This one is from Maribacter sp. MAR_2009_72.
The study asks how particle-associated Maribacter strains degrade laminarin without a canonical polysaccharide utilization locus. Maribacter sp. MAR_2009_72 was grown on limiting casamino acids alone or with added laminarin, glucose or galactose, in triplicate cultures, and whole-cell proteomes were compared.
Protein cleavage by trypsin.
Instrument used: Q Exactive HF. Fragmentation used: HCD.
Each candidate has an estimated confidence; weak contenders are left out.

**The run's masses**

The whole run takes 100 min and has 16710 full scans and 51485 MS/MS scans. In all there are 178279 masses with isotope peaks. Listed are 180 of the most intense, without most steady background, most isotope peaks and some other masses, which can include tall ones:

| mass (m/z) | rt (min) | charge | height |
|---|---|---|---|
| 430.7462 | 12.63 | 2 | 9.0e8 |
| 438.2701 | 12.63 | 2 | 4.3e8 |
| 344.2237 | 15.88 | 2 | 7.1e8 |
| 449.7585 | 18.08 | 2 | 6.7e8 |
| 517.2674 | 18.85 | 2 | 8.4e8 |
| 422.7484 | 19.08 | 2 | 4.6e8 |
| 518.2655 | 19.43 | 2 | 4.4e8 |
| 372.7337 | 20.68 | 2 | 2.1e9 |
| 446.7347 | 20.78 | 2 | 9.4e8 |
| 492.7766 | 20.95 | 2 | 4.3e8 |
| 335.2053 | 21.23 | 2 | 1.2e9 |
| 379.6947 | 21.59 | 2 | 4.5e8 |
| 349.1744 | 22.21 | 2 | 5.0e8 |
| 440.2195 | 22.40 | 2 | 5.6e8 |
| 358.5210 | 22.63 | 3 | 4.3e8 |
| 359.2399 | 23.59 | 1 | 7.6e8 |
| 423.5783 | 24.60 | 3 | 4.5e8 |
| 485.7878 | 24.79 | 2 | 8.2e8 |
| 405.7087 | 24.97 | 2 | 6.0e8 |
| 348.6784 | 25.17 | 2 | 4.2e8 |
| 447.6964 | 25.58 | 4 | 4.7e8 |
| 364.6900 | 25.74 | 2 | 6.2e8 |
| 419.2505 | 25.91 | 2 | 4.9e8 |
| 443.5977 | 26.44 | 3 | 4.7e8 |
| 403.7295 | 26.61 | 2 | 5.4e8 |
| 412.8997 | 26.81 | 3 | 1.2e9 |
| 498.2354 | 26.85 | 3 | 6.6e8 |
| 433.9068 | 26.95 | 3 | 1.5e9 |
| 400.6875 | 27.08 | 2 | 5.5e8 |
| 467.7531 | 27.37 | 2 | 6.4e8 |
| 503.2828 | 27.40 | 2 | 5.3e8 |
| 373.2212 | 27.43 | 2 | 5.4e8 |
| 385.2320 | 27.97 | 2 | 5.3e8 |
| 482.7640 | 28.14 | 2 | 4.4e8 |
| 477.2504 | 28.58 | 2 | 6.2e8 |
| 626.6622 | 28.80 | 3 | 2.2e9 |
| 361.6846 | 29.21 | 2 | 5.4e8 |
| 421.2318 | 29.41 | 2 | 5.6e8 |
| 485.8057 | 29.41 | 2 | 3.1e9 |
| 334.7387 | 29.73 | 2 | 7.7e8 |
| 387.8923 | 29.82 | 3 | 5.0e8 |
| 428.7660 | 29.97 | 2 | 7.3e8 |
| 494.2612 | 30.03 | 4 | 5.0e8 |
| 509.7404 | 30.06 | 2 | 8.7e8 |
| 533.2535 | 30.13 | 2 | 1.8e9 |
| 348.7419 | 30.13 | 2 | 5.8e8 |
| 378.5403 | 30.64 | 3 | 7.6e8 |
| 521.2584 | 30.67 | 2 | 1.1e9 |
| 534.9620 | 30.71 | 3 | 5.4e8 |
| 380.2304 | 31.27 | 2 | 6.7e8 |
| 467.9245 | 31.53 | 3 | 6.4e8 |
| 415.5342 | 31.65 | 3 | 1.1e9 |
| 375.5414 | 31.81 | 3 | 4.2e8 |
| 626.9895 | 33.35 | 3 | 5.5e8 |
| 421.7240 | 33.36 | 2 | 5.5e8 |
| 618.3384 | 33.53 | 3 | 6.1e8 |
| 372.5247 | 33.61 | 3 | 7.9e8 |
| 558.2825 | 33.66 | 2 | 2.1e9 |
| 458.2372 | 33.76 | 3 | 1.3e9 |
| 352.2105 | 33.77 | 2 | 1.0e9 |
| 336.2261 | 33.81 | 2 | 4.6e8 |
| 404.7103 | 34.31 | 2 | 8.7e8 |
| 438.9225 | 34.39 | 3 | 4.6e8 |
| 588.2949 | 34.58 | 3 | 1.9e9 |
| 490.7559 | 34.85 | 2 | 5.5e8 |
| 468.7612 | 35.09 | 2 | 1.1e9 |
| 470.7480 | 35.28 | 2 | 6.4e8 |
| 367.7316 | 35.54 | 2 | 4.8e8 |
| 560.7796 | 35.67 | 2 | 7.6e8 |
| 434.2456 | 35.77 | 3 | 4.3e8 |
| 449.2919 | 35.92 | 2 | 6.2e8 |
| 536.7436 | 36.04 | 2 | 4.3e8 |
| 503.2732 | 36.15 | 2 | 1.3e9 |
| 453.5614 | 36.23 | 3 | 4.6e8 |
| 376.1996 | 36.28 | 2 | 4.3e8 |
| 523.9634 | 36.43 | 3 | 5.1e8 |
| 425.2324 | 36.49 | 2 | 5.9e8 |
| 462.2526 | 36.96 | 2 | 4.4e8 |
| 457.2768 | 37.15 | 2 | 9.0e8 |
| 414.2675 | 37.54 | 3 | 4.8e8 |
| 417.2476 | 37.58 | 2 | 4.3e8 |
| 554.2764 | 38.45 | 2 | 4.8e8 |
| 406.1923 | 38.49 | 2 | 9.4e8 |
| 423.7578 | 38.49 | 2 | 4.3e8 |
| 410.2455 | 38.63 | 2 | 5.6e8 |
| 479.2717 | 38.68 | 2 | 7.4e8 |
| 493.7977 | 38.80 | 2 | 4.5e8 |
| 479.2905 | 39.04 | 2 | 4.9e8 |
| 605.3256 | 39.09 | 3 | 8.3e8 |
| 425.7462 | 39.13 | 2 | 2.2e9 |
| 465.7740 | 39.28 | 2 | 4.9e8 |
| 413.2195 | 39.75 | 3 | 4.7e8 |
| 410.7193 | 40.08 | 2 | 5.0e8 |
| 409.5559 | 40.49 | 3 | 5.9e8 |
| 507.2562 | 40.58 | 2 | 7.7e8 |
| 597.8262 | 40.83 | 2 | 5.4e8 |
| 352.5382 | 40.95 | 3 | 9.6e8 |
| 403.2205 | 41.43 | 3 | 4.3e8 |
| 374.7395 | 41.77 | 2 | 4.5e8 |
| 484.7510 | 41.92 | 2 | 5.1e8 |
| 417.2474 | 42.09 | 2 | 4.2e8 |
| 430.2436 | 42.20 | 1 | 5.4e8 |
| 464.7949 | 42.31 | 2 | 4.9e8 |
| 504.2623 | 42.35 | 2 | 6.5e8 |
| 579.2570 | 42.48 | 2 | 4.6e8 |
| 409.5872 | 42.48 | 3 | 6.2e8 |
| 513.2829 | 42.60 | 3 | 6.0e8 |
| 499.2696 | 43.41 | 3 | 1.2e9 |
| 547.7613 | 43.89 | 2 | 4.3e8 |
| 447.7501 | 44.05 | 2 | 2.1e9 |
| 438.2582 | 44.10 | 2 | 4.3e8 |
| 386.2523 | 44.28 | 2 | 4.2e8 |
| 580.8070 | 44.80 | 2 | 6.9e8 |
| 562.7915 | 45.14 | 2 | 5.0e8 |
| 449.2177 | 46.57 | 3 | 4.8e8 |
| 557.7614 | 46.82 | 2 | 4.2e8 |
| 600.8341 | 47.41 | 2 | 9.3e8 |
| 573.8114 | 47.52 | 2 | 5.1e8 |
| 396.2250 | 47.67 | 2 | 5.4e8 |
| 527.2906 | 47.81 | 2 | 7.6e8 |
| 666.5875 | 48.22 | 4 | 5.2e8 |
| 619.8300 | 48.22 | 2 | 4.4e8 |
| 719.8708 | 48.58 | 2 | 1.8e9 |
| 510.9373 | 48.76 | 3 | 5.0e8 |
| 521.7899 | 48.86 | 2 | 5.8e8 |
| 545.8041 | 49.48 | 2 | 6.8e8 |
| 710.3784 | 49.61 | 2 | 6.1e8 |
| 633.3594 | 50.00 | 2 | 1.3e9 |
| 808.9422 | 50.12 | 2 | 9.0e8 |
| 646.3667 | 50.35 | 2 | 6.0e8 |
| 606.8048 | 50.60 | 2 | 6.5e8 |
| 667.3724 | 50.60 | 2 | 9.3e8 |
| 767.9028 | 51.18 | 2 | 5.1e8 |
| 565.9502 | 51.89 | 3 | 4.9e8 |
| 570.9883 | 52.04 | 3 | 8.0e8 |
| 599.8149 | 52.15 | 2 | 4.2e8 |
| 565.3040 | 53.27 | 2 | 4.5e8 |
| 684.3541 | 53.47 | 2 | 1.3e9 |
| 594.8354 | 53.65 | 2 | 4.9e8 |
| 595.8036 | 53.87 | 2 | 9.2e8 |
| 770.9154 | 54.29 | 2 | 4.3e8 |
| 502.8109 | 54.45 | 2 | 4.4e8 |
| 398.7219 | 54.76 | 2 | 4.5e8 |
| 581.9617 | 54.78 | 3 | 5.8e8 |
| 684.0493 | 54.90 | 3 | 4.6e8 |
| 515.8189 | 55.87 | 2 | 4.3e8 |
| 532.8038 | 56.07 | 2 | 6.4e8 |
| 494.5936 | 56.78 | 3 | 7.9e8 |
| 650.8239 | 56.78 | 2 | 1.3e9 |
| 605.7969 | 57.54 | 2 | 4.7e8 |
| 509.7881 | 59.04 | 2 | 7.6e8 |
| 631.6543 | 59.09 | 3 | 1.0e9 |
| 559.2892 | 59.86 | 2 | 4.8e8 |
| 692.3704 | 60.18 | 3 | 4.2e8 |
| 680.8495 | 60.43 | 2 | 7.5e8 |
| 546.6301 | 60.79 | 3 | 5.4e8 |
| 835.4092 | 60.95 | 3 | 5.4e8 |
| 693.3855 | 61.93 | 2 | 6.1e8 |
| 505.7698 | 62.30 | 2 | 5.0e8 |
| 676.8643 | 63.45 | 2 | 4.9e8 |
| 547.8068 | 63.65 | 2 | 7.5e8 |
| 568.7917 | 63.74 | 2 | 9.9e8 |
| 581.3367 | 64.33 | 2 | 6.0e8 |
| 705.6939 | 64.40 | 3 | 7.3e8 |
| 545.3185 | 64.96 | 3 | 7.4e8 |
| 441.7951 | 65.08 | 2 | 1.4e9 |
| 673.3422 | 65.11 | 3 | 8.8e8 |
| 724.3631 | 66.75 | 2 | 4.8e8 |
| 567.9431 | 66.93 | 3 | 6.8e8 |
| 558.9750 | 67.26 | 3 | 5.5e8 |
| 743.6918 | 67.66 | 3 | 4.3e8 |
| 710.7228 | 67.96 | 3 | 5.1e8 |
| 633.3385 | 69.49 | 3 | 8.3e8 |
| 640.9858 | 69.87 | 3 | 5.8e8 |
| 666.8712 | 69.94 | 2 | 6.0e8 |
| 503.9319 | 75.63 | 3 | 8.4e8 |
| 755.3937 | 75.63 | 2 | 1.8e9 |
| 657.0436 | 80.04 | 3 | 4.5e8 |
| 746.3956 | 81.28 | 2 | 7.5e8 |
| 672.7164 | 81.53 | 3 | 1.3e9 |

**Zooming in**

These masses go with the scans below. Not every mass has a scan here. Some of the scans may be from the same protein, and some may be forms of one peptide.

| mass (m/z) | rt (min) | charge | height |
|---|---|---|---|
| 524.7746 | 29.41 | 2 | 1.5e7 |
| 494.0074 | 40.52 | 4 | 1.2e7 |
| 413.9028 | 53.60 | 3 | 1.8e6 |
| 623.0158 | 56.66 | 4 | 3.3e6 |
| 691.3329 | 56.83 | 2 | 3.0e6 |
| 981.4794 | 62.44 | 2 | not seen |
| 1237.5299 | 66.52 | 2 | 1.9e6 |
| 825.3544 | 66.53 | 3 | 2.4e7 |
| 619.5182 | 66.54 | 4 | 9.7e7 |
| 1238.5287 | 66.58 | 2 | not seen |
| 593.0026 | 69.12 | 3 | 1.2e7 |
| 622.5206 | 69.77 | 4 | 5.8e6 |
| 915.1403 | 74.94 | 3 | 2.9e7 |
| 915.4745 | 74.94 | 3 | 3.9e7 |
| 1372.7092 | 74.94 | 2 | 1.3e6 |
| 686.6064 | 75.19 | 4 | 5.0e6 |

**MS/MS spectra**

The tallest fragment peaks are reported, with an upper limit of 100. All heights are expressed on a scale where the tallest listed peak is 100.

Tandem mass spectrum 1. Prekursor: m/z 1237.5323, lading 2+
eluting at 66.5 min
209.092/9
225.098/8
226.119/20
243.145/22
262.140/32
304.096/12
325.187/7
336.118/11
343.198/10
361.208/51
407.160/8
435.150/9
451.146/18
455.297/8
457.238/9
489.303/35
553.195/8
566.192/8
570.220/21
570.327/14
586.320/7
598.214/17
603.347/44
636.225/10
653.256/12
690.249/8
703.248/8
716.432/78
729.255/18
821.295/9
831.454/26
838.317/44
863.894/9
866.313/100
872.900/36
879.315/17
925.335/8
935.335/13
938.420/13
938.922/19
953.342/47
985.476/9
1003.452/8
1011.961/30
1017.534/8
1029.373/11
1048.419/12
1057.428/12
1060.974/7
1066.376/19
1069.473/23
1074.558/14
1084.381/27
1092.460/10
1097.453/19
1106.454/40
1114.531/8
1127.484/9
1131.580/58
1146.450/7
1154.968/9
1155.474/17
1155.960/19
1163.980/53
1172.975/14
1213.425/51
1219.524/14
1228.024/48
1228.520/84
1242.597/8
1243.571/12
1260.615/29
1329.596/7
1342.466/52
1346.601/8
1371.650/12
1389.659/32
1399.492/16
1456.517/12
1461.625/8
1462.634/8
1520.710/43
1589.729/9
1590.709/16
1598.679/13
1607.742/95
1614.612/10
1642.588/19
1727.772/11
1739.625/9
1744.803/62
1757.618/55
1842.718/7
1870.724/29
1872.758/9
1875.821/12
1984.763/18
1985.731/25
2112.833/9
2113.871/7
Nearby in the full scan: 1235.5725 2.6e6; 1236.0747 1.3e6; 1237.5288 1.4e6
Peak identities: 262.140 -> y2; 361.208 -> y3; 489.303 -> y4; 603.347 -> y5; 716.432 -> y6; 831.454 -> y7; 1017.534 -> y8; 1074.558 -> y9; 1131.580 -> y10; 1260.615 -> y11; 1389.659 -> y12; 1520.710 -> y13; 1607.742 -> y14; 1744.803 -> y15; 872.900 -> y15²⁺; 1875.821 -> y16; 938.420 -> y16²⁺; 1011.961 -> y17²⁺; 1069.473 -> y18²⁺; 1155.474 -> y20²⁺; 336.118 -> b3; 451.146 -> b4; 598.214 -> b5; 729.255 -> b6; 866.313 -> b7; 953.342 -> b8; 1084.381 -> b9; 1213.425 -> b10; 1342.466 -> b11; 1399.492 -> b12; 1456.517 -> b13; 1642.588 -> b14; 1757.618 -> b15; 879.315 -> b15²⁺; 1870.724 -> b16; 1984.763 -> b17; 2112.833 -> b18; 1106.454 -> b19²⁺; 1163.980 -> b20²⁺; 343.198 -> y3-H2O; 586.320 -> y5-NH3; 1242.597 -> y11-H2O; 1371.650 -> y12-H2O; 1589.729 -> y14-H2O; 1590.709 -> y14-NH3; 1727.772 -> y15-NH3; 863.894 -> y15-H2O²⁺; 1003.452 -> y17-NH3²⁺; 1060.974 -> y18-NH3²⁺; 935.335 -> b8-H2O; 1066.376 -> b9-H2O; 1739.625 -> b15-H2O; 1048.419 -> b18-NH3²⁺; 1097.453 -> b19-H2O²⁺; 1154.968 -> b20-H2O²⁺; 570.220 -> a5; 838.317 -> a7; 1842.718 -> a16; 1228.024 -> parent-H2O²⁺; 1228.520 -> parent-NH3²⁺; 225.098 -> int(HS); 243.145 -> int(NK); 435.150 -> int(GDDF); 455.297 -> int(LNKV); 457.238 -> int(NKVD); 938.922 -> y16²⁺ isotope
Putative peptide: YGDDFMHSMEEGGWDLNKVDK as its M+1 isotope
Match probability: 0.99
Other candidates: nothing close

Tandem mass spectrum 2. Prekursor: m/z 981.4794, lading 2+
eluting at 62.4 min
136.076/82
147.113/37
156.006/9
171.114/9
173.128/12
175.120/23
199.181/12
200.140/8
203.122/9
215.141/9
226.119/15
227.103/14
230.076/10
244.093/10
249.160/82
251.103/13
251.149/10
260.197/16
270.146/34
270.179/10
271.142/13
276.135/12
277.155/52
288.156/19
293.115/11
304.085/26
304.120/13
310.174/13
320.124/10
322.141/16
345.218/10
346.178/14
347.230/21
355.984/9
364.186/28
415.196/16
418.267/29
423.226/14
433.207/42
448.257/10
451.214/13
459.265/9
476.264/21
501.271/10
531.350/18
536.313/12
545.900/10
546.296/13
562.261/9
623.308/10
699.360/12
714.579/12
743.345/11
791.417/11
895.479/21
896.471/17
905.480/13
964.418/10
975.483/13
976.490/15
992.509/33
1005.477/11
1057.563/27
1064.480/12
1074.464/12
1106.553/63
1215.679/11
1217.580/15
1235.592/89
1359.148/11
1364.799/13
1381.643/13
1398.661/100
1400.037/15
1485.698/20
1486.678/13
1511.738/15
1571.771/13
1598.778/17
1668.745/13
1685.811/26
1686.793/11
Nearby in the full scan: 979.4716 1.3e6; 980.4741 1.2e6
Peak identities: 147.113 -> y1; 260.197 -> y2; 347.230 -> y3; 418.267 -> y4; 531.350 -> y5; 905.480 -> y8; 992.509 -> y9; 1106.553 -> y10; 1235.592 -> y11; 1398.661 -> y12; 1511.738 -> y13; 1598.778 -> y14; 1685.811 -> y15; 277.155 -> b2; 364.186 -> b3; 451.214 -> b4; 975.483 -> y9-NH3; 1217.580 -> y11-H2O; 1381.643 -> y12-NH3; 346.178 -> b3-H2O; 433.207 -> b4-H2O; 546.296 -> b5-H2O; 249.160 -> a2; 423.226 -> a4; 244.093 -> int(EN); 251.103 -> int(YS); 270.146 -> int(SSL-H2O); 288.156 -> int(SSL); 293.115 -> int(YE); 136.076 -> Imm-Y; 976.490 -> y9-NH3 isotope
Putative peptide: IYSSLYENSNEMLASIK
Match probability: 0.99
Other candidates: nothing close

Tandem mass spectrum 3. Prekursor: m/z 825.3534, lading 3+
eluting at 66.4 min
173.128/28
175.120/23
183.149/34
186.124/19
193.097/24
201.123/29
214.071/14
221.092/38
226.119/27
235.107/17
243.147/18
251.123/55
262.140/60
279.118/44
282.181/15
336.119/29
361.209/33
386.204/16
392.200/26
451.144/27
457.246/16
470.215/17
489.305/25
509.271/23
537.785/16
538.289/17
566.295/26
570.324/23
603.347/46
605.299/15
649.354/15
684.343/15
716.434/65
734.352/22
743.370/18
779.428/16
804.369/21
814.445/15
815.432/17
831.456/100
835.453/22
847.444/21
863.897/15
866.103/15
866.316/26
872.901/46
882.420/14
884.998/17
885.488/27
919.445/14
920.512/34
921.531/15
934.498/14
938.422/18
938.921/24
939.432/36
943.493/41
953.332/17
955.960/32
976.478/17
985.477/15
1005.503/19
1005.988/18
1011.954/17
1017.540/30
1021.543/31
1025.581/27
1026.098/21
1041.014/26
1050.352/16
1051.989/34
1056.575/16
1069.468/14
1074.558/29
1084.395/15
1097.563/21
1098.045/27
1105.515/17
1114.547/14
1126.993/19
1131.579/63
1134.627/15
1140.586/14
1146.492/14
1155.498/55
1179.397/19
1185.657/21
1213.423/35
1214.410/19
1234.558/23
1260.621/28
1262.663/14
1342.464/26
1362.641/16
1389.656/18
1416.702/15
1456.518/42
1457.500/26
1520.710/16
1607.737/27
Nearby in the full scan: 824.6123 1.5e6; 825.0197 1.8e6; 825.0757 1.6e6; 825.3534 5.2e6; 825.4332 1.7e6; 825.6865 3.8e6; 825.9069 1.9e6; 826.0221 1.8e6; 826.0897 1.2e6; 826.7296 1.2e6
Peak identities: 262.140 -> y2; 361.209 -> y3; 489.305 -> y4; 603.347 -> y5; 716.434 -> y6; 831.456 -> y7; 1017.540 -> y8; 509.271 -> y8²⁺; 1074.558 -> y9; 537.785 -> y9²⁺; 1131.579 -> y10; 566.295 -> y10²⁺; 1260.621 -> y11; 1389.656 -> y12; 1520.710 -> y13; 1607.737 -> y14; 804.369 -> y14²⁺; 872.901 -> y15²⁺; 938.422 -> y16²⁺; 1011.954 -> y17²⁺; 1069.468 -> y18²⁺; 1126.993 -> y19²⁺; 1155.498 -> y20²⁺; 221.092 -> b2; 336.119 -> b3; 451.144 -> b4; 866.316 -> b7; 953.332 -> b8; 1084.395 -> b9; 1213.423 -> b10; 1342.464 -> b11; 1456.518 -> b13; 1114.547 -> y10-NH3; 863.897 -> y15-H2O²⁺; 1146.492 -> y20-H2O²⁺; 193.097 -> a2; 243.147 -> int(NK); 251.123 -> int(FM-CO); 279.118 -> int(FM); 538.289 -> y9²⁺ isotope; 938.921 -> y16²⁺ isotope
Putative peptide: YGDDFMHSMEEGGWDLNKVDK as its M+1 isotope
Match probability: 0.99
Other candidates: nothing close

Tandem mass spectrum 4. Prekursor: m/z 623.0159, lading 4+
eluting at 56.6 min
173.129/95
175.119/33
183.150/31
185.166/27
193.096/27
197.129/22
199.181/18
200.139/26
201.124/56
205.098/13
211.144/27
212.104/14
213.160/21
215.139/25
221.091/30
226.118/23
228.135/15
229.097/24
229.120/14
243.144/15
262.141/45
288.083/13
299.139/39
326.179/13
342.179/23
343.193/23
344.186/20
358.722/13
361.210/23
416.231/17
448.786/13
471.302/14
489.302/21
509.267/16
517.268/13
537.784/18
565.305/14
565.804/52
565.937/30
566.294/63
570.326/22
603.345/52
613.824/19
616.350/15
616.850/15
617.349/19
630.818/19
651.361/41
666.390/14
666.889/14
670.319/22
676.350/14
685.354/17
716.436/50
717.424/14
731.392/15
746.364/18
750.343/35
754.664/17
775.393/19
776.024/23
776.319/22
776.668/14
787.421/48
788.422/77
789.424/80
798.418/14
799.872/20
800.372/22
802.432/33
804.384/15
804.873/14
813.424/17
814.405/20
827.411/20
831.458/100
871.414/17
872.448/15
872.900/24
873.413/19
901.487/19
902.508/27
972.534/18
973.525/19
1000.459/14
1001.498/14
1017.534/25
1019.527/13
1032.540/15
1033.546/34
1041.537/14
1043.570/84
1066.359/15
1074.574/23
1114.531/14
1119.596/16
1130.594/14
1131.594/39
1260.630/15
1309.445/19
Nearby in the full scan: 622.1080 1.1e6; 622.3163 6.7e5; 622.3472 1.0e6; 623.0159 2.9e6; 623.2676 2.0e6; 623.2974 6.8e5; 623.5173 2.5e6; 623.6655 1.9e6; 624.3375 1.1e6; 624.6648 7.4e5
Peak identities: 262.141 -> y2; 361.210 -> y3; 489.302 -> y4; 603.345 -> y5; 716.436 -> y6; 358.722 -> y6²⁺; 831.458 -> y7; 416.231 -> y7²⁺; 1017.534 -> y8; 509.267 -> y8²⁺; 1074.574 -> y9; 537.784 -> y9²⁺; 1131.594 -> y10; 566.294 -> y10²⁺; 1260.630 -> y11; 630.818 -> y11²⁺; 804.384 -> y14²⁺; 872.900 -> y15²⁺; 221.091 -> b2; 343.193 -> y3-H2O; 344.186 -> y3-NH3; 1114.531 -> y10-NH3; 193.096 -> a2; 288.083 -> int(GDD)
Putative peptide: YGDDFM(+15.99)HSMEEGGWDLNKVDK
Match probability: 0.90
Other candidates: YGDDFMHSM(+15.99)EEGGWDLNKVDK, probability 0.10
The doubt is over which residue is modified.

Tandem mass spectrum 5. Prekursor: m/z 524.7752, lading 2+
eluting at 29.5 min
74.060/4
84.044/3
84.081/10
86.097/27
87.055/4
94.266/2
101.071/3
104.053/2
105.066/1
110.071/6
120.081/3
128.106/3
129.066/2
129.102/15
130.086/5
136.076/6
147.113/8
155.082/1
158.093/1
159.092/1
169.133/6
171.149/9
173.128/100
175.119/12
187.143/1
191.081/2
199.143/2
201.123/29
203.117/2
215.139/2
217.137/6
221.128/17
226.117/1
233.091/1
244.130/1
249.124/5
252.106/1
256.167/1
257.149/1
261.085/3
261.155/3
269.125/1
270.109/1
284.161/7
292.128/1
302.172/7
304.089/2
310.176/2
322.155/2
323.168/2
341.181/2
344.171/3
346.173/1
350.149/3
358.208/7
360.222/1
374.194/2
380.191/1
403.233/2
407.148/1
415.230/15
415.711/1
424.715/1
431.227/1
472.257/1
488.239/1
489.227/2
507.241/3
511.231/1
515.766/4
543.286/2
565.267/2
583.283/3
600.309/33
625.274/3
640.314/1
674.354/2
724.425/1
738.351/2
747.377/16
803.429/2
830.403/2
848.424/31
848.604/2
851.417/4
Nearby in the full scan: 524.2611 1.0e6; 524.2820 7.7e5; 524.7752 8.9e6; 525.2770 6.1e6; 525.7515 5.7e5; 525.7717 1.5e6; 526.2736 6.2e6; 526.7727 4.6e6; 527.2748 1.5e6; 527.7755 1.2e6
Peak identities: 147.113 -> y1; 261.155 -> y2; 358.208 -> y3; 415.230 -> y4; 543.286 -> y5; 600.309 -> y6; 747.377 -> y7; 374.194 -> y7²⁺; 848.424 -> y8; 424.715 -> y8²⁺; 201.123 -> b2; 302.172 -> b3; 129.102 -> y1-H2O; 130.086 -> y1-NH3; 244.130 -> y2-NH3; 341.181 -> y3-NH3; 583.283 -> y6-NH3; 415.711 -> y8-H2O²⁺; 472.257 -> y9-H2O²⁺; 284.161 -> b3-H2O; 431.227 -> b4-H2O; 173.128 -> a2; 515.766 -> parent-H2O²⁺; 155.082 -> int(GP); 187.143 -> int(IT-CO); 215.139 -> int(IT); 221.128 -> int(TF-CO); 249.124 -> int(TF); 269.125 -> int(GPN); 74.060 -> Imm-T; 84.044 -> Imm-Q-NH3; 84.081 -> Imm-K-NH3; 86.097 -> Imm-L/I; 87.055 -> Imm-N; 101.071 -> Imm-Q; 120.081 -> Imm-F
Putative peptide: SITFGQGPNK
Match probability: 0.99
Other candidates: nothing close

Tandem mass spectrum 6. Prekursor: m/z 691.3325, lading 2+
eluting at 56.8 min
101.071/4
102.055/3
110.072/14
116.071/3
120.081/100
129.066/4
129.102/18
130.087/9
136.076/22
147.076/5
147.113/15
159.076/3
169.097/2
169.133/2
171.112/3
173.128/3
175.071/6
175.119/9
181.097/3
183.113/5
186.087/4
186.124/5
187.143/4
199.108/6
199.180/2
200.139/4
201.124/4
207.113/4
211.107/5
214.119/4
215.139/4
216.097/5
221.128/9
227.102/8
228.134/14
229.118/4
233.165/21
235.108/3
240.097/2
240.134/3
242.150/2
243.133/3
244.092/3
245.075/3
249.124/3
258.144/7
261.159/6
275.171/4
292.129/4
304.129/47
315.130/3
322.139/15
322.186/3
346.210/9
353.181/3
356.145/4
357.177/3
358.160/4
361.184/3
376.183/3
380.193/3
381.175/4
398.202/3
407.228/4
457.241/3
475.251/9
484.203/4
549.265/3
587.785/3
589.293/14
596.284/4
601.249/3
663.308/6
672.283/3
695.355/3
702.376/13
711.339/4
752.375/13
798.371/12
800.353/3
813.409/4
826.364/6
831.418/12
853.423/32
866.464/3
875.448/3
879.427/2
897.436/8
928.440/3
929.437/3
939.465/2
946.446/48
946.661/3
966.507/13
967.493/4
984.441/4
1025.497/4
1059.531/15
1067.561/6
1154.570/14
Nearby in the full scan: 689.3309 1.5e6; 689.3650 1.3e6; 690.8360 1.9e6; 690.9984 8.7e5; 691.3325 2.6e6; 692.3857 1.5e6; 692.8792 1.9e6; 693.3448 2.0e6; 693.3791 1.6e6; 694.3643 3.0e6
Peak identities: 147.113 -> y1; 275.171 -> y2; 346.210 -> y3; 475.251 -> y4; 589.293 -> y5; 702.376 -> y6; 831.418 -> y7; 946.446 -> y8; 1059.531 -> y9; 175.071 -> b2; 322.139 -> b3; 129.102 -> y1-H2O; 130.087 -> y1-NH3; 258.144 -> y2-NH3; 457.241 -> y4-H2O; 813.409 -> y7-H2O; 928.440 -> y8-H2O; 304.129 -> b3-H2O; 147.076 -> a2; 200.139 -> int(LN-CO); 201.124 -> int(ID-CO); 207.113 -> int(SF-CO); 215.139 -> int(EL-CO); 216.097 -> int(NE-CO); 228.134 -> int(LN); 229.118 -> int(ID); 233.165 -> int(FI-CO); 235.108 -> int(SF); 243.133 -> int(EL); 244.092 -> int(NE); 245.075 -> int(DE); 261.159 -> int(FI); 315.130 -> int(NEA); 357.177 -> int(ELN); 358.160 -> int(IDE); 101.071 -> Imm-Q; 102.055 -> Imm-E; 120.081 -> Imm-F; 929.437 -> y8-H2O isotope
Putative peptide: SSFIDELNEAQK as its M+1 isotope
Match probability: 0.99
Other candidates: nothing close

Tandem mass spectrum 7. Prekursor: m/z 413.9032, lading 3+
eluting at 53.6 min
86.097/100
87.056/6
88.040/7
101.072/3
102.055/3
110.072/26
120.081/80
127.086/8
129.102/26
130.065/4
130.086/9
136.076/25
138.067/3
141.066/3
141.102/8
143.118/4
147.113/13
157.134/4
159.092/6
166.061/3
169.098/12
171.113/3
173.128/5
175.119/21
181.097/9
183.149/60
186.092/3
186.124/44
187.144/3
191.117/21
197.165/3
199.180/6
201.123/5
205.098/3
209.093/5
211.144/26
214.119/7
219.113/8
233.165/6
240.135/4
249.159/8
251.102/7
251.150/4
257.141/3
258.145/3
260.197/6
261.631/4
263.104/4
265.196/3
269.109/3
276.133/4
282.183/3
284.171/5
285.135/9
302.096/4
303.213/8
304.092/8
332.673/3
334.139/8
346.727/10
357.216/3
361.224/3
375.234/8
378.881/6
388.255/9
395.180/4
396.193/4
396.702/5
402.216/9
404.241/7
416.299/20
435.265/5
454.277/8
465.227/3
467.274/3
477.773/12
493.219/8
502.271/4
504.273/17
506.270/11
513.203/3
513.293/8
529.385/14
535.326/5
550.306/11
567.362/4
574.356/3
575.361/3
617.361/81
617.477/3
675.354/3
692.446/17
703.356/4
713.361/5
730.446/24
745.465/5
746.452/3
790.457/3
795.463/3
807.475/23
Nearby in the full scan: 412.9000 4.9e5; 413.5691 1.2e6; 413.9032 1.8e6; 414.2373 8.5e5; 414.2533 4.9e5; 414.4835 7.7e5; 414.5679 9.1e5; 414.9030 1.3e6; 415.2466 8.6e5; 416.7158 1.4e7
Peak identities: 175.119 -> y1; 303.213 -> y2; 416.299 -> y3; 529.385 -> y4; 265.196 -> y4²⁺; 692.446 -> y5; 346.727 -> y5²⁺; 807.475 -> y6; 404.241 -> y6²⁺; 477.773 -> y7²⁺; 513.293 -> y8²⁺; 214.119 -> b2; 87.056 -> a1; 186.124 -> a2; 334.139 -> int(AFD); 86.097 -> Imm-L/I; 88.040 -> Imm-D; 120.081 -> Imm-F; 136.076 -> Imm-Y
Putative peptide: NVAFDYLLKR as its M+1 isotope
Match probability: 0.99
Other candidates: nothing close

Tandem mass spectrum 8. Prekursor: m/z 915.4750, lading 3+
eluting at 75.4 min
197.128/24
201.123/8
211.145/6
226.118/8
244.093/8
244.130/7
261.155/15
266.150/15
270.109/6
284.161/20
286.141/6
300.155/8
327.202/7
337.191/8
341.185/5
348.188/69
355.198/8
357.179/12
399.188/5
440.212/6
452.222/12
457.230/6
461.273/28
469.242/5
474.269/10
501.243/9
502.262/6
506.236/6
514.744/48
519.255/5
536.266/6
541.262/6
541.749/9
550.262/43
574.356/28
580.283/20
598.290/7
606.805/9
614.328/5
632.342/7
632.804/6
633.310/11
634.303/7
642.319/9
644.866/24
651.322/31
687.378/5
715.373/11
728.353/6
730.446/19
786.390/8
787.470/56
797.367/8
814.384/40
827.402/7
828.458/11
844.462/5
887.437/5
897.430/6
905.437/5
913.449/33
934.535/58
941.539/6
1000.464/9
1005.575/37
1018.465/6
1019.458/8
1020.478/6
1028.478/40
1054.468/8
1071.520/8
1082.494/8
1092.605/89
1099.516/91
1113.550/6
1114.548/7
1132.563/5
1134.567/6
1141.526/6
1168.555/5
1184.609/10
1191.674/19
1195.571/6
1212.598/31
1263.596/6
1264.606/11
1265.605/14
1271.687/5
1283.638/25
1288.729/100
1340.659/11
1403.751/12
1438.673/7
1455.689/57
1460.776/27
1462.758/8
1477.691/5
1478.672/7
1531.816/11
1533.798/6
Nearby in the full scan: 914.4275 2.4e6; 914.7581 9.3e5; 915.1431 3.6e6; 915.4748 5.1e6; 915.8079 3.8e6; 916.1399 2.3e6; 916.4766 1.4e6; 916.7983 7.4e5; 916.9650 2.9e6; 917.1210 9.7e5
Peak identities: 261.155 -> y2; 348.188 -> y3; 461.273 -> y4; 574.356 -> y5; 730.446 -> y7; 787.470 -> y8; 934.535 -> y9; 1005.575 -> y10; 1092.605 -> y11; 1191.674 -> y12; 1288.729 -> y13; 644.866 -> y13²⁺; 1403.751 -> y14; 1460.776 -> y15; 1531.816 -> y16; 452.222 -> b4; 580.283 -> b5; 651.322 -> b6; 814.384 -> b7; 913.449 -> b8; 457.230 -> b8²⁺; 1028.478 -> b9; 514.744 -> b9²⁺; 1099.516 -> b10; 550.262 -> b10²⁺; 1212.598 -> b11; 606.805 -> b11²⁺; 1283.638 -> b12; 642.319 -> b12²⁺; 1340.659 -> b13; 1455.689 -> b14; 728.353 -> b14²⁺; 905.437 -> b18²⁺; 244.130 -> y2-NH3; 633.310 -> b6-H2O; 1082.494 -> b10-NH3; 541.262 -> b10-H2O²⁺; 541.749 -> b10-NH3²⁺; 1195.571 -> b11-NH3; 598.290 -> b11-NH3²⁺; 786.390 -> a7; 1071.520 -> a10; 1184.609 -> a11; 197.128 -> int(PV); 201.123 -> int(SL); 244.093 -> int(AGD); 266.150 -> int(PVS-H2O); 270.109 -> int(GDP); 284.161 -> int(PVS); 286.141 -> int(VDA); 300.155 -> int(DAL); 327.202 -> int(GGVL); 355.198 -> int(PVSA); 357.179 -> int(LAGD); 399.188 -> int(DPVS); 502.262 -> int(PVSAF)
Putative peptide: NSLHQAYVDALAGDPVSAFGGVLISNK as its M+1 isotope
Match probability: 0.99
Other candidates: nothing close

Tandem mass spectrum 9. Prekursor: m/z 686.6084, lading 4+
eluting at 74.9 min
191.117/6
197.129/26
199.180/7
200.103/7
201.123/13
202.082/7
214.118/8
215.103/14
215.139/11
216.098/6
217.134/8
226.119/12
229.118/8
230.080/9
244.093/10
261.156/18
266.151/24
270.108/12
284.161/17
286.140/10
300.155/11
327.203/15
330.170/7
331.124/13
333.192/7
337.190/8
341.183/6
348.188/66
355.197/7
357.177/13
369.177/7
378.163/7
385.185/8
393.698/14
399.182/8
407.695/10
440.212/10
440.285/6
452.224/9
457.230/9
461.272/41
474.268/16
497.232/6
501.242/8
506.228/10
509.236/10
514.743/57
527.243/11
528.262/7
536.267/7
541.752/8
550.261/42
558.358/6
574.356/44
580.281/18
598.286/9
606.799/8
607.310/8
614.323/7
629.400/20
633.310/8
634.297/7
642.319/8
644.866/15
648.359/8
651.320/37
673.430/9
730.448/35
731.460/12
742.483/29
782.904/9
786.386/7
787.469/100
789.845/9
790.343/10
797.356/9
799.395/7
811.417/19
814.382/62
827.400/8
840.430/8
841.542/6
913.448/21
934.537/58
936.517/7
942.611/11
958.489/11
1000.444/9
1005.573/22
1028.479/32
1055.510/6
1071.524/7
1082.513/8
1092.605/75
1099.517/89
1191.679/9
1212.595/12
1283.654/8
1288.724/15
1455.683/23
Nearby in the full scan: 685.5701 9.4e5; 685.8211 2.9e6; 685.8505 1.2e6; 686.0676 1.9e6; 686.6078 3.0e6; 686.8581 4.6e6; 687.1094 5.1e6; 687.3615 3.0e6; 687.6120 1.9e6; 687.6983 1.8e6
Peak identities: 261.156 -> y2; 348.188 -> y3; 461.272 -> y4; 574.356 -> y5; 673.430 -> y6; 730.448 -> y7; 787.469 -> y8; 934.537 -> y9; 1005.573 -> y10; 1092.605 -> y11; 1191.679 -> y12; 1288.724 -> y13; 644.866 -> y13²⁺; 202.082 -> b2; 452.224 -> b4; 580.281 -> b5; 651.320 -> b6; 814.382 -> b7; 407.695 -> b7²⁺; 913.448 -> b8; 457.230 -> b8²⁺; 1028.479 -> b9; 514.743 -> b9²⁺; 1099.517 -> b10; 550.261 -> b10²⁺; 1212.595 -> b11; 606.799 -> b11²⁺; 642.319 -> b12²⁺; 1455.683 -> b14; 633.310 -> b6-H2O; 634.297 -> b6-NH3; 797.356 -> b7-NH3; 399.182 -> b7-NH3²⁺; 506.228 -> b9-NH3²⁺; 541.752 -> b10-NH3²⁺; 598.286 -> b11-NH3²⁺; 786.386 -> a7; 1071.524 -> a10; 197.129 -> int(PV); 200.103 -> int(QA); 201.123 -> int(SL); 214.118 -> int(GGV); 215.103 -> int(VD); 244.093 -> int(AGD); 266.151 -> int(PVS-H2O); 270.108 -> int(GDP); 284.161 -> int(PVS); 286.140 -> int(VDA); 300.155 -> int(DAL); 327.203 -> int(GGVL); 355.197 -> int(PVSA); 357.177 -> int(LAGD); 369.177 -> int(GDPV); 378.163 -> int(YVD)
Putative peptide: NSLHQAYVDALAGDPVSAFGGVLISNK
Match probability: 0.99
Other candidates: nothing close

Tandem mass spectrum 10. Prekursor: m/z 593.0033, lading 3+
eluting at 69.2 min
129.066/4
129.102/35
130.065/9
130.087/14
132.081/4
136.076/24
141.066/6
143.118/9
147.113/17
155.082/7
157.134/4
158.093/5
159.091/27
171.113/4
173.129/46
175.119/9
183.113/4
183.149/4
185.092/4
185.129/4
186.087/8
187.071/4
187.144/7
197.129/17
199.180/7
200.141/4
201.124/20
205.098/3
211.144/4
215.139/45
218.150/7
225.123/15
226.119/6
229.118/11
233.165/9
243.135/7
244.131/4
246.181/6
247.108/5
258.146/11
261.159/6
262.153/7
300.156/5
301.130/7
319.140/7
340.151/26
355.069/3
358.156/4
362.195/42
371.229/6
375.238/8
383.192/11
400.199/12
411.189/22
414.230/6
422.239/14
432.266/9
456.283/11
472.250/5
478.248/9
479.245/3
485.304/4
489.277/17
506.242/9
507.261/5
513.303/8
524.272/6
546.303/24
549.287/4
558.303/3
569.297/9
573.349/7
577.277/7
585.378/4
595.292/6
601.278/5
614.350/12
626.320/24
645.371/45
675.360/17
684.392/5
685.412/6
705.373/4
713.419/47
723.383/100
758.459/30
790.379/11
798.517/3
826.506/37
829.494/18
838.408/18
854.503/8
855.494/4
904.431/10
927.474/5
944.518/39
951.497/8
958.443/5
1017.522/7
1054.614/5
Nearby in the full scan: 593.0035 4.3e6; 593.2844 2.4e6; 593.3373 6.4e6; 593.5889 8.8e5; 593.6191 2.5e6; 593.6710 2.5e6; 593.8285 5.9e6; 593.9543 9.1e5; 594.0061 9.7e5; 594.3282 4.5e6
Peak identities: 147.113 -> y1; 218.150 -> y2; 183.113 -> y3²⁺; 422.239 -> y4; 723.383 -> y7; 362.195 -> y7²⁺; 838.408 -> y8; 951.497 -> y9; 201.124 -> b2; 258.146 -> b3; 371.229 -> b4; 614.350 -> b6; 713.419 -> b7; 826.506 -> b8; 1054.614 -> b10; 129.102 -> y1-H2O; 130.087 -> y1-NH3; 200.141 -> y2-H2O; 173.129 -> a2; 383.192 -> int(IDPG); 456.283 -> int(IKDV); 506.242 -> int(PGFGF); 577.277 -> int(PGFGFA)
Putative peptide: SLGIKDVIIDPGFGFAK
Match probability: 0.99
Other candidates: nothing close
Further peaks fit a co-eluting peptide: FGNWLANANDWNLSR, charge 3, m/z 593.28; its peaks: 175.119 -> y1; 205.098 -> b2; 262.153 -> y2; 319.140 -> b3; 375.238 -> y3; 489.277 -> y4; 675.360 -> y5; 790.379 -> y6; 904.431 -> y7

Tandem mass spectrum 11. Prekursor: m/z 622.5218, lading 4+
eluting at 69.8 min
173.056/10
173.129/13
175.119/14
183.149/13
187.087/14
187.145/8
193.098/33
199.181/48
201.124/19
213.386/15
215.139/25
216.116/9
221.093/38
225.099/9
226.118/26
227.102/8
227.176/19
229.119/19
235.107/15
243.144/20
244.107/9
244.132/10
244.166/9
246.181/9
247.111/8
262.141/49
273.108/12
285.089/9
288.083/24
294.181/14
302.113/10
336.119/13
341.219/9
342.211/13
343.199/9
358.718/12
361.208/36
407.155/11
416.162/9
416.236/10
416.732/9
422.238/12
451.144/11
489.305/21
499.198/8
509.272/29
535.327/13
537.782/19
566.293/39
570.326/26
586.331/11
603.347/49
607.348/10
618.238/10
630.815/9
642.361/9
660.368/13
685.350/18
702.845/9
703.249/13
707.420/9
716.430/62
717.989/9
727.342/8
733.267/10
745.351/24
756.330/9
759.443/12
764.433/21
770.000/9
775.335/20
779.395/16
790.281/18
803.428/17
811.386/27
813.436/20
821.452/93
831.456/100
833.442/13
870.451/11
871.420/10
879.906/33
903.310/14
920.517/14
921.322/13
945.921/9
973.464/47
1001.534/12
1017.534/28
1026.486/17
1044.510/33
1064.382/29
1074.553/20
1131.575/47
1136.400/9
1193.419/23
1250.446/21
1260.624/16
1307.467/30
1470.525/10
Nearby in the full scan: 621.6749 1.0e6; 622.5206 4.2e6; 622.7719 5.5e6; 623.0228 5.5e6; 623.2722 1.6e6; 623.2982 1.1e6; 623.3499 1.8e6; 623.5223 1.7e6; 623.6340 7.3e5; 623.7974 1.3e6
Compared with scan 4, this peptide measures about 1.98 Da lighter. Recurring here: that scan's y8, y8²⁺, y9, y9²⁺, y10, y10²⁺, y11 and y11²⁺.
Peak identities: 262.141 -> y2; 361.208 -> y3; 489.305 -> y4; 603.347 -> y5; 716.430 -> y6; 358.718 -> y6²⁺; 831.456 -> y7; 416.236 -> y7²⁺; 1017.534 -> y8; 509.272 -> y8²⁺; 1074.553 -> y9; 537.782 -> y9²⁺; 1131.575 -> y10; 566.293 -> y10²⁺; 1260.624 -> y11; 630.815 -> y11²⁺; 811.386 -> y14²⁺; 879.906 -> y15²⁺; 717.989 -> y18³⁺; 756.330 -> y19³⁺; 775.335 -> y20³⁺; 221.093 -> b2; 336.119 -> b3; 451.144 -> b4; 1470.525 -> b13; 244.132 -> y2-H2O; 343.199 -> y3-H2O; 193.098 -> a2; 173.056 -> int(GD); 201.124 -> int(DL-CO); 225.099 -> int(HS); 229.119 -> int(DL); 243.144 -> int(NK); 244.107 -> int(GW); 273.108 -> int(E(+14.02)E); 288.083 -> int(GDD); 302.113 -> int(WD); 342.211 -> int(NKV); 499.198 -> int(HSME(+14.02))
Putative peptide: YGDDFMHSME(+14.02)EGGWDLNKVDK
Match probability: 0.85
Other candidates: nothing close

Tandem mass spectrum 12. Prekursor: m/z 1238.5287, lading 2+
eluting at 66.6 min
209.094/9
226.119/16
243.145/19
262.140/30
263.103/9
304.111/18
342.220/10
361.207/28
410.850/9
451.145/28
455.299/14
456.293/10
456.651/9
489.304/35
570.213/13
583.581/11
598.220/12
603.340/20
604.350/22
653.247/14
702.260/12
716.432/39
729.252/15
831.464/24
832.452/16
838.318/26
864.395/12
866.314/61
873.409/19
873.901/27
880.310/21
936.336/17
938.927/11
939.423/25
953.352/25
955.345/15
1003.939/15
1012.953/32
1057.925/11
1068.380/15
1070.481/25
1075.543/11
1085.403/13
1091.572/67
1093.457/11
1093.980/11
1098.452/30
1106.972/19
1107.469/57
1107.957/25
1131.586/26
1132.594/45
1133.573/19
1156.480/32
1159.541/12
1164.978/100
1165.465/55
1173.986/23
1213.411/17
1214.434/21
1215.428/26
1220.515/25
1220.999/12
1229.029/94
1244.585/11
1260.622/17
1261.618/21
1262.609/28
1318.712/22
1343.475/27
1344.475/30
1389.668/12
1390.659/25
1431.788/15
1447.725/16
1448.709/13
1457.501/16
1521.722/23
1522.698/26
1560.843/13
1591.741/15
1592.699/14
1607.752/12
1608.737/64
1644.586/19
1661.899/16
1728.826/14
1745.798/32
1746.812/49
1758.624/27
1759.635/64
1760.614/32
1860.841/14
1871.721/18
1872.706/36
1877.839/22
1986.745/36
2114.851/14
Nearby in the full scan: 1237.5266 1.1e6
Peak identities: 262.140 -> y2; 361.207 -> y3; 489.304 -> y4; 603.340 -> y5; 716.432 -> y6; 831.464 -> y7; 1131.586 -> y10; 1260.622 -> y11; 1389.668 -> y12; 1607.752 -> y14; 451.145 -> b4; 598.220 -> b5; 729.252 -> b6; 866.314 -> b7; 953.352 -> b8; 1213.411 -> b10; 864.395 -> y15-NH3²⁺; 838.318 -> a7; 1132.594 -> y10 isotope; 1261.618 -> y11 isotope; 1390.659 -> y12 isotope
Putative peptide: YGDDFMHSMEEGGWDLNKVDK as its M+3 isotope
Match probability: 0.98
Other candidates: nothing close

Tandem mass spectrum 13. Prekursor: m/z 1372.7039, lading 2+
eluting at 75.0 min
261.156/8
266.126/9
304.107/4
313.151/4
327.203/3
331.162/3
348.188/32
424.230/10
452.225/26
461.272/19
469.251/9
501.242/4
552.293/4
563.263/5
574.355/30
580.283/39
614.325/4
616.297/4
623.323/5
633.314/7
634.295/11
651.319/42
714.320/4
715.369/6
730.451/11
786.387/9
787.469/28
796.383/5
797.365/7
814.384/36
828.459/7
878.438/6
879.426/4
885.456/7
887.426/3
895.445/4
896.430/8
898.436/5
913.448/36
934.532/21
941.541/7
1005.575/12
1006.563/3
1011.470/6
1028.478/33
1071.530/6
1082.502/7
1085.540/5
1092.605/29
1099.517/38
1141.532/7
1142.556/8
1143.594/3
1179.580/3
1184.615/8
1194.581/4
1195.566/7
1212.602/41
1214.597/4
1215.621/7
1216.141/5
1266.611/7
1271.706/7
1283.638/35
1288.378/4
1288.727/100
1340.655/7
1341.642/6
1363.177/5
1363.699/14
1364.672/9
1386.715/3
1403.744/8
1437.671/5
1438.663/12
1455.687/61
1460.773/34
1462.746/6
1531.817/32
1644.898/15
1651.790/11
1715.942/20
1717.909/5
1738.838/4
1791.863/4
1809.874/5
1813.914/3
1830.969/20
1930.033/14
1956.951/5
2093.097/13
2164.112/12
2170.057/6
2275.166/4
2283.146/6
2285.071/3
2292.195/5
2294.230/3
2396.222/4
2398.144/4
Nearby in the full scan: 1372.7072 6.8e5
Peak identities: 261.156 -> y2; 348.188 -> y3; 461.272 -> y4; 574.355 -> y5; 730.451 -> y7; 787.469 -> y8; 934.532 -> y9; 1005.575 -> y10; 1092.605 -> y11; 1288.727 -> y13; 1403.744 -> y14; 1460.773 -> y15; 1531.817 -> y16; 1644.898 -> y17; 1715.942 -> y18; 1830.969 -> y19; 1930.033 -> y20; 2093.097 -> y21; 2164.112 -> y22; 2292.195 -> y23; 452.225 -> b4; 580.283 -> b5; 651.319 -> b6; 814.384 -> b7; 913.448 -> b8; 1028.478 -> b9; 1099.517 -> b10; 1212.602 -> b11; 1283.638 -> b12; 1340.655 -> b13; 1455.687 -> b14; 1651.790 -> b16; 1738.838 -> b17; 1809.874 -> b18; 1956.951 -> b19; 2170.057 -> b22; 1085.540 -> b22²⁺; 2283.146 -> b23; 2396.222 -> b24; 331.162 -> y3-NH3; 1271.706 -> y13-NH3; 1386.715 -> y14-NH3; 1813.914 -> y19-NH3; 2275.166 -> y23-NH3; 563.263 -> b5-NH3; 633.314 -> b6-H2O; 634.295 -> b6-NH3; 796.383 -> b7-H2O; 797.365 -> b7-NH3; 895.445 -> b8-H2O; 896.430 -> b8-NH3; 1082.502 -> b10-NH3; 1194.581 -> b11-H2O; 1195.566 -> b11-NH3; 1266.611 -> b12-NH3; 1437.671 -> b14-H2O; 1438.663 -> b14-NH3; 1791.863 -> b18-H2O; 424.230 -> a4; 552.293 -> a5; 623.323 -> a6; 786.387 -> a7; 885.456 -> a8; 1363.699 -> parent-NH3²⁺; 266.126 -> int(HQ); 327.203 -> int(GGVL)
Putative peptide: NSLHQAYVDALAGDPVSAFGGVLISNK as its M+1 isotope
Match probability: 0.99
Other candidates: nothing close

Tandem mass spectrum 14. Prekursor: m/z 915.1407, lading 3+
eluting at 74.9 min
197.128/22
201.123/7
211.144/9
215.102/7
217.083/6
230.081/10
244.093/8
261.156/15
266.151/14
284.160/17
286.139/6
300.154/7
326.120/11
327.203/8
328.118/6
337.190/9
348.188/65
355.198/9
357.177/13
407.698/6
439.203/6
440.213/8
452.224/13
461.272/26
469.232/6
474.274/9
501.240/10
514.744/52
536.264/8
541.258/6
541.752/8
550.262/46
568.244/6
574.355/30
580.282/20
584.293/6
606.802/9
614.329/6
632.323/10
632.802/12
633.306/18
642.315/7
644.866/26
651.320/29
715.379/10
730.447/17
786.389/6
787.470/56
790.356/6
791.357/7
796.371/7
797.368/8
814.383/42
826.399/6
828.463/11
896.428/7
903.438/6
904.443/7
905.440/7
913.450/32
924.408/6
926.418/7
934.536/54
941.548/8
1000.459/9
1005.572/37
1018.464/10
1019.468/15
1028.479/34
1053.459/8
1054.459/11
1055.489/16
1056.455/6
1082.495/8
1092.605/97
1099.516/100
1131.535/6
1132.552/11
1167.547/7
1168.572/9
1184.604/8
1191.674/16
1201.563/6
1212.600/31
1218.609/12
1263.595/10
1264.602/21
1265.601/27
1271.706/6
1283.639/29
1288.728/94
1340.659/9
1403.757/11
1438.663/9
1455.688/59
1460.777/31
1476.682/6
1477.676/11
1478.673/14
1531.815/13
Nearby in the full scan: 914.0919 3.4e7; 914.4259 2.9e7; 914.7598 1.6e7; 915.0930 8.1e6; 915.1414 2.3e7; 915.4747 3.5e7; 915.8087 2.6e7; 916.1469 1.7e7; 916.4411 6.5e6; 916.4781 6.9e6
The same neutral mass as scan 9, in a different charge state and at about the same time. Recurring here: scan 9's y7, y8, y9, y10, y11, y12, y13 and y13²⁺.
Peak identities: 261.156 -> y2; 348.188 -> y3; 461.272 -> y4; 574.355 -> y5; 730.447 -> y7; 787.470 -> y8; 934.536 -> y9; 1005.572 -> y10; 1092.605 -> y11; 1191.674 -> y12; 1288.728 -> y13; 644.866 -> y13²⁺; 1403.757 -> y14; 1460.777 -> y15; 1531.815 -> y16; 452.224 -> b4; 580.282 -> b5; 651.320 -> b6; 814.383 -> b7; 407.698 -> b7²⁺; 913.450 -> b8; 1028.479 -> b9; 514.744 -> b9²⁺; 1099.516 -> b10; 550.262 -> b10²⁺; 1212.600 -> b11; 606.802 -> b11²⁺; 1283.639 -> b12; 1340.659 -> b13; 1455.688 -> b14; 826.399 -> b16²⁺; 905.440 -> b18²⁺; 1271.706 -> y13-NH3; 633.306 -> b6-H2O; 796.371 -> b7-H2O; 896.428 -> b8-NH3; 1082.495 -> b10-NH3; 541.258 -> b10-H2O²⁺; 541.752 -> b10-NH3²⁺; 1438.663 -> b14-NH3; 786.389 -> a7; 1184.604 -> a11; 197.128 -> int(PV); 201.123 -> int(SL); 215.102 -> int(VD); 244.093 -> int(AGD); 266.151 -> int(PVS-H2O); 284.160 -> int(PVS); 286.139 -> int(VDA); 300.154 -> int(DAL); 327.203 -> int(GGVL); 355.198 -> int(PVSA); 357.177 -> int(LAGD)
Putative peptide: NSLHQAYVDALAGDPVSAFGGVLISNK
Match probability: 0.99
Other candidates: nothing close

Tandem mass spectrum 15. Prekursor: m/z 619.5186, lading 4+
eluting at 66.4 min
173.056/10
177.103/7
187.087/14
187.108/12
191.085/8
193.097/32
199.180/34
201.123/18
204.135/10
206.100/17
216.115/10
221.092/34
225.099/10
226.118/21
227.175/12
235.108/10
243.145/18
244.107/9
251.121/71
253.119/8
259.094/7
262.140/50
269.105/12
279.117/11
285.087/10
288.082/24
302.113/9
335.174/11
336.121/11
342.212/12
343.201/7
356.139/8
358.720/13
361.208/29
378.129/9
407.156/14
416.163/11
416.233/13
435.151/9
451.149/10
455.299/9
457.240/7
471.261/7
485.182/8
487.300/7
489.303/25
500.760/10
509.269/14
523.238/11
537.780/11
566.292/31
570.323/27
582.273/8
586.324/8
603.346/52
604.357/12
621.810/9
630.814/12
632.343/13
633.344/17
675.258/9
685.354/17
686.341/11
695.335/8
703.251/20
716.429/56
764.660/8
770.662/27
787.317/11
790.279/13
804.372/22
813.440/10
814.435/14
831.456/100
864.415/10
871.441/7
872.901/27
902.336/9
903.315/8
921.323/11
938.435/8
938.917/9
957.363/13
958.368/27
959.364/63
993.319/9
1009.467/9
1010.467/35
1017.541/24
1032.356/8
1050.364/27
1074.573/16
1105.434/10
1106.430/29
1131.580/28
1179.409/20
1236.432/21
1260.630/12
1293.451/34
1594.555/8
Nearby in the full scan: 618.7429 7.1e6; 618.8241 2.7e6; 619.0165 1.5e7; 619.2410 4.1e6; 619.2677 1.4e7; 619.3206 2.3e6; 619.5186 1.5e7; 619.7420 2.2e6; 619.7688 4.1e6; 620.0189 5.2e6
Peak identities: 262.140 -> y2; 361.208 -> y3; 489.303 -> y4; 603.346 -> y5; 716.429 -> y6; 358.720 -> y6²⁺; 831.456 -> y7; 416.233 -> y7²⁺; 1017.541 -> y8; 509.269 -> y8²⁺; 1074.573 -> y9; 537.780 -> y9²⁺; 1131.580 -> y10; 566.292 -> y10²⁺; 1260.630 -> y11; 630.814 -> y11²⁺; 695.335 -> y12²⁺; 804.372 -> y14²⁺; 872.901 -> y15²⁺; 582.273 -> y15³⁺; 938.435 -> y16²⁺; 770.662 -> y20³⁺; 221.092 -> b2; 336.121 -> b3; 451.149 -> b4; 343.201 -> y3-H2O; 586.324 -> y5-NH3; 813.440 -> y7-H2O; 814.435 -> y7-NH3; 500.760 -> y8-NH3²⁺; 621.810 -> y11-H2O²⁺; 686.341 -> y12-H2O²⁺; 193.097 -> a2; 173.056 -> int(GD); 216.115 -> int(GW-CO); 225.099 -> int(HS); 243.145 -> int(NK); 244.107 -> int(GW); 251.121 -> int(FM-CO); 259.094 -> int(EE); 269.105 -> int(MH); 279.117 -> int(FM); 288.082 -> int(GDD); 302.113 -> int(WD); 342.212 -> int(NKV); 356.139 -> int(MHS); 378.129 -> int(DDF); 435.151 -> int(GDDF); 455.299 -> int(LNKV); 457.240 -> int(NKVD); 485.182 -> int(HSME)
Putative peptide: YGDDFMHSMEEGGWDLNKVDK as its M+2 isotope
Match probability: 0.99
Other candidates: nothing close

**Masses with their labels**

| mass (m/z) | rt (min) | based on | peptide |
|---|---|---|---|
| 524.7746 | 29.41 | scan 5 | SITFGQGPNK |
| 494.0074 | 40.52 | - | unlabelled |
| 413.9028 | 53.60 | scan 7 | NVAFDYLLKR as its M+1 isotope |
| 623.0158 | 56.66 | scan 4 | YGDDFM(+15.99)HSMEEGGWDLNKVDK (site uncertain) |
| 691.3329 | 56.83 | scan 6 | SSFIDELNEAQK as its M+1 isotope |
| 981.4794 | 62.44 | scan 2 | IYSSLYENSNEMLASIK |
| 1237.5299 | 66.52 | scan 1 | YGDDFMHSMEEGGWDLNKVDK as its M+1 isotope |
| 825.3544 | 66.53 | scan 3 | YGDDFMHSMEEGGWDLNKVDK as its M+1 isotope |
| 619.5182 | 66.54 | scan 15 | YGDDFMHSMEEGGWDLNKVDK as its M+2 isotope |
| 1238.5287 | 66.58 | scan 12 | YGDDFMHSMEEGGWDLNKVDK as its M+3 isotope |
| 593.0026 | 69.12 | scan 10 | SLGIKDVIIDPGFGFAK |
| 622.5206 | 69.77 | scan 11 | YGDDFMHSME(+14.02)EGGWDLNKVDK |
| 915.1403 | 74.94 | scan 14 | NSLHQAYVDALAGDPVSAFGGVLISNK |
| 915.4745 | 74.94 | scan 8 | NSLHQAYVDALAGDPVSAFGGVLISNK as its M+1 isotope |
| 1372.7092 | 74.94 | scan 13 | NSLHQAYVDALAGDPVSAFGGVLISNK as its M+1 isotope |
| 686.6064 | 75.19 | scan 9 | NSLHQAYVDALAGDPVSAFGGVLISNK |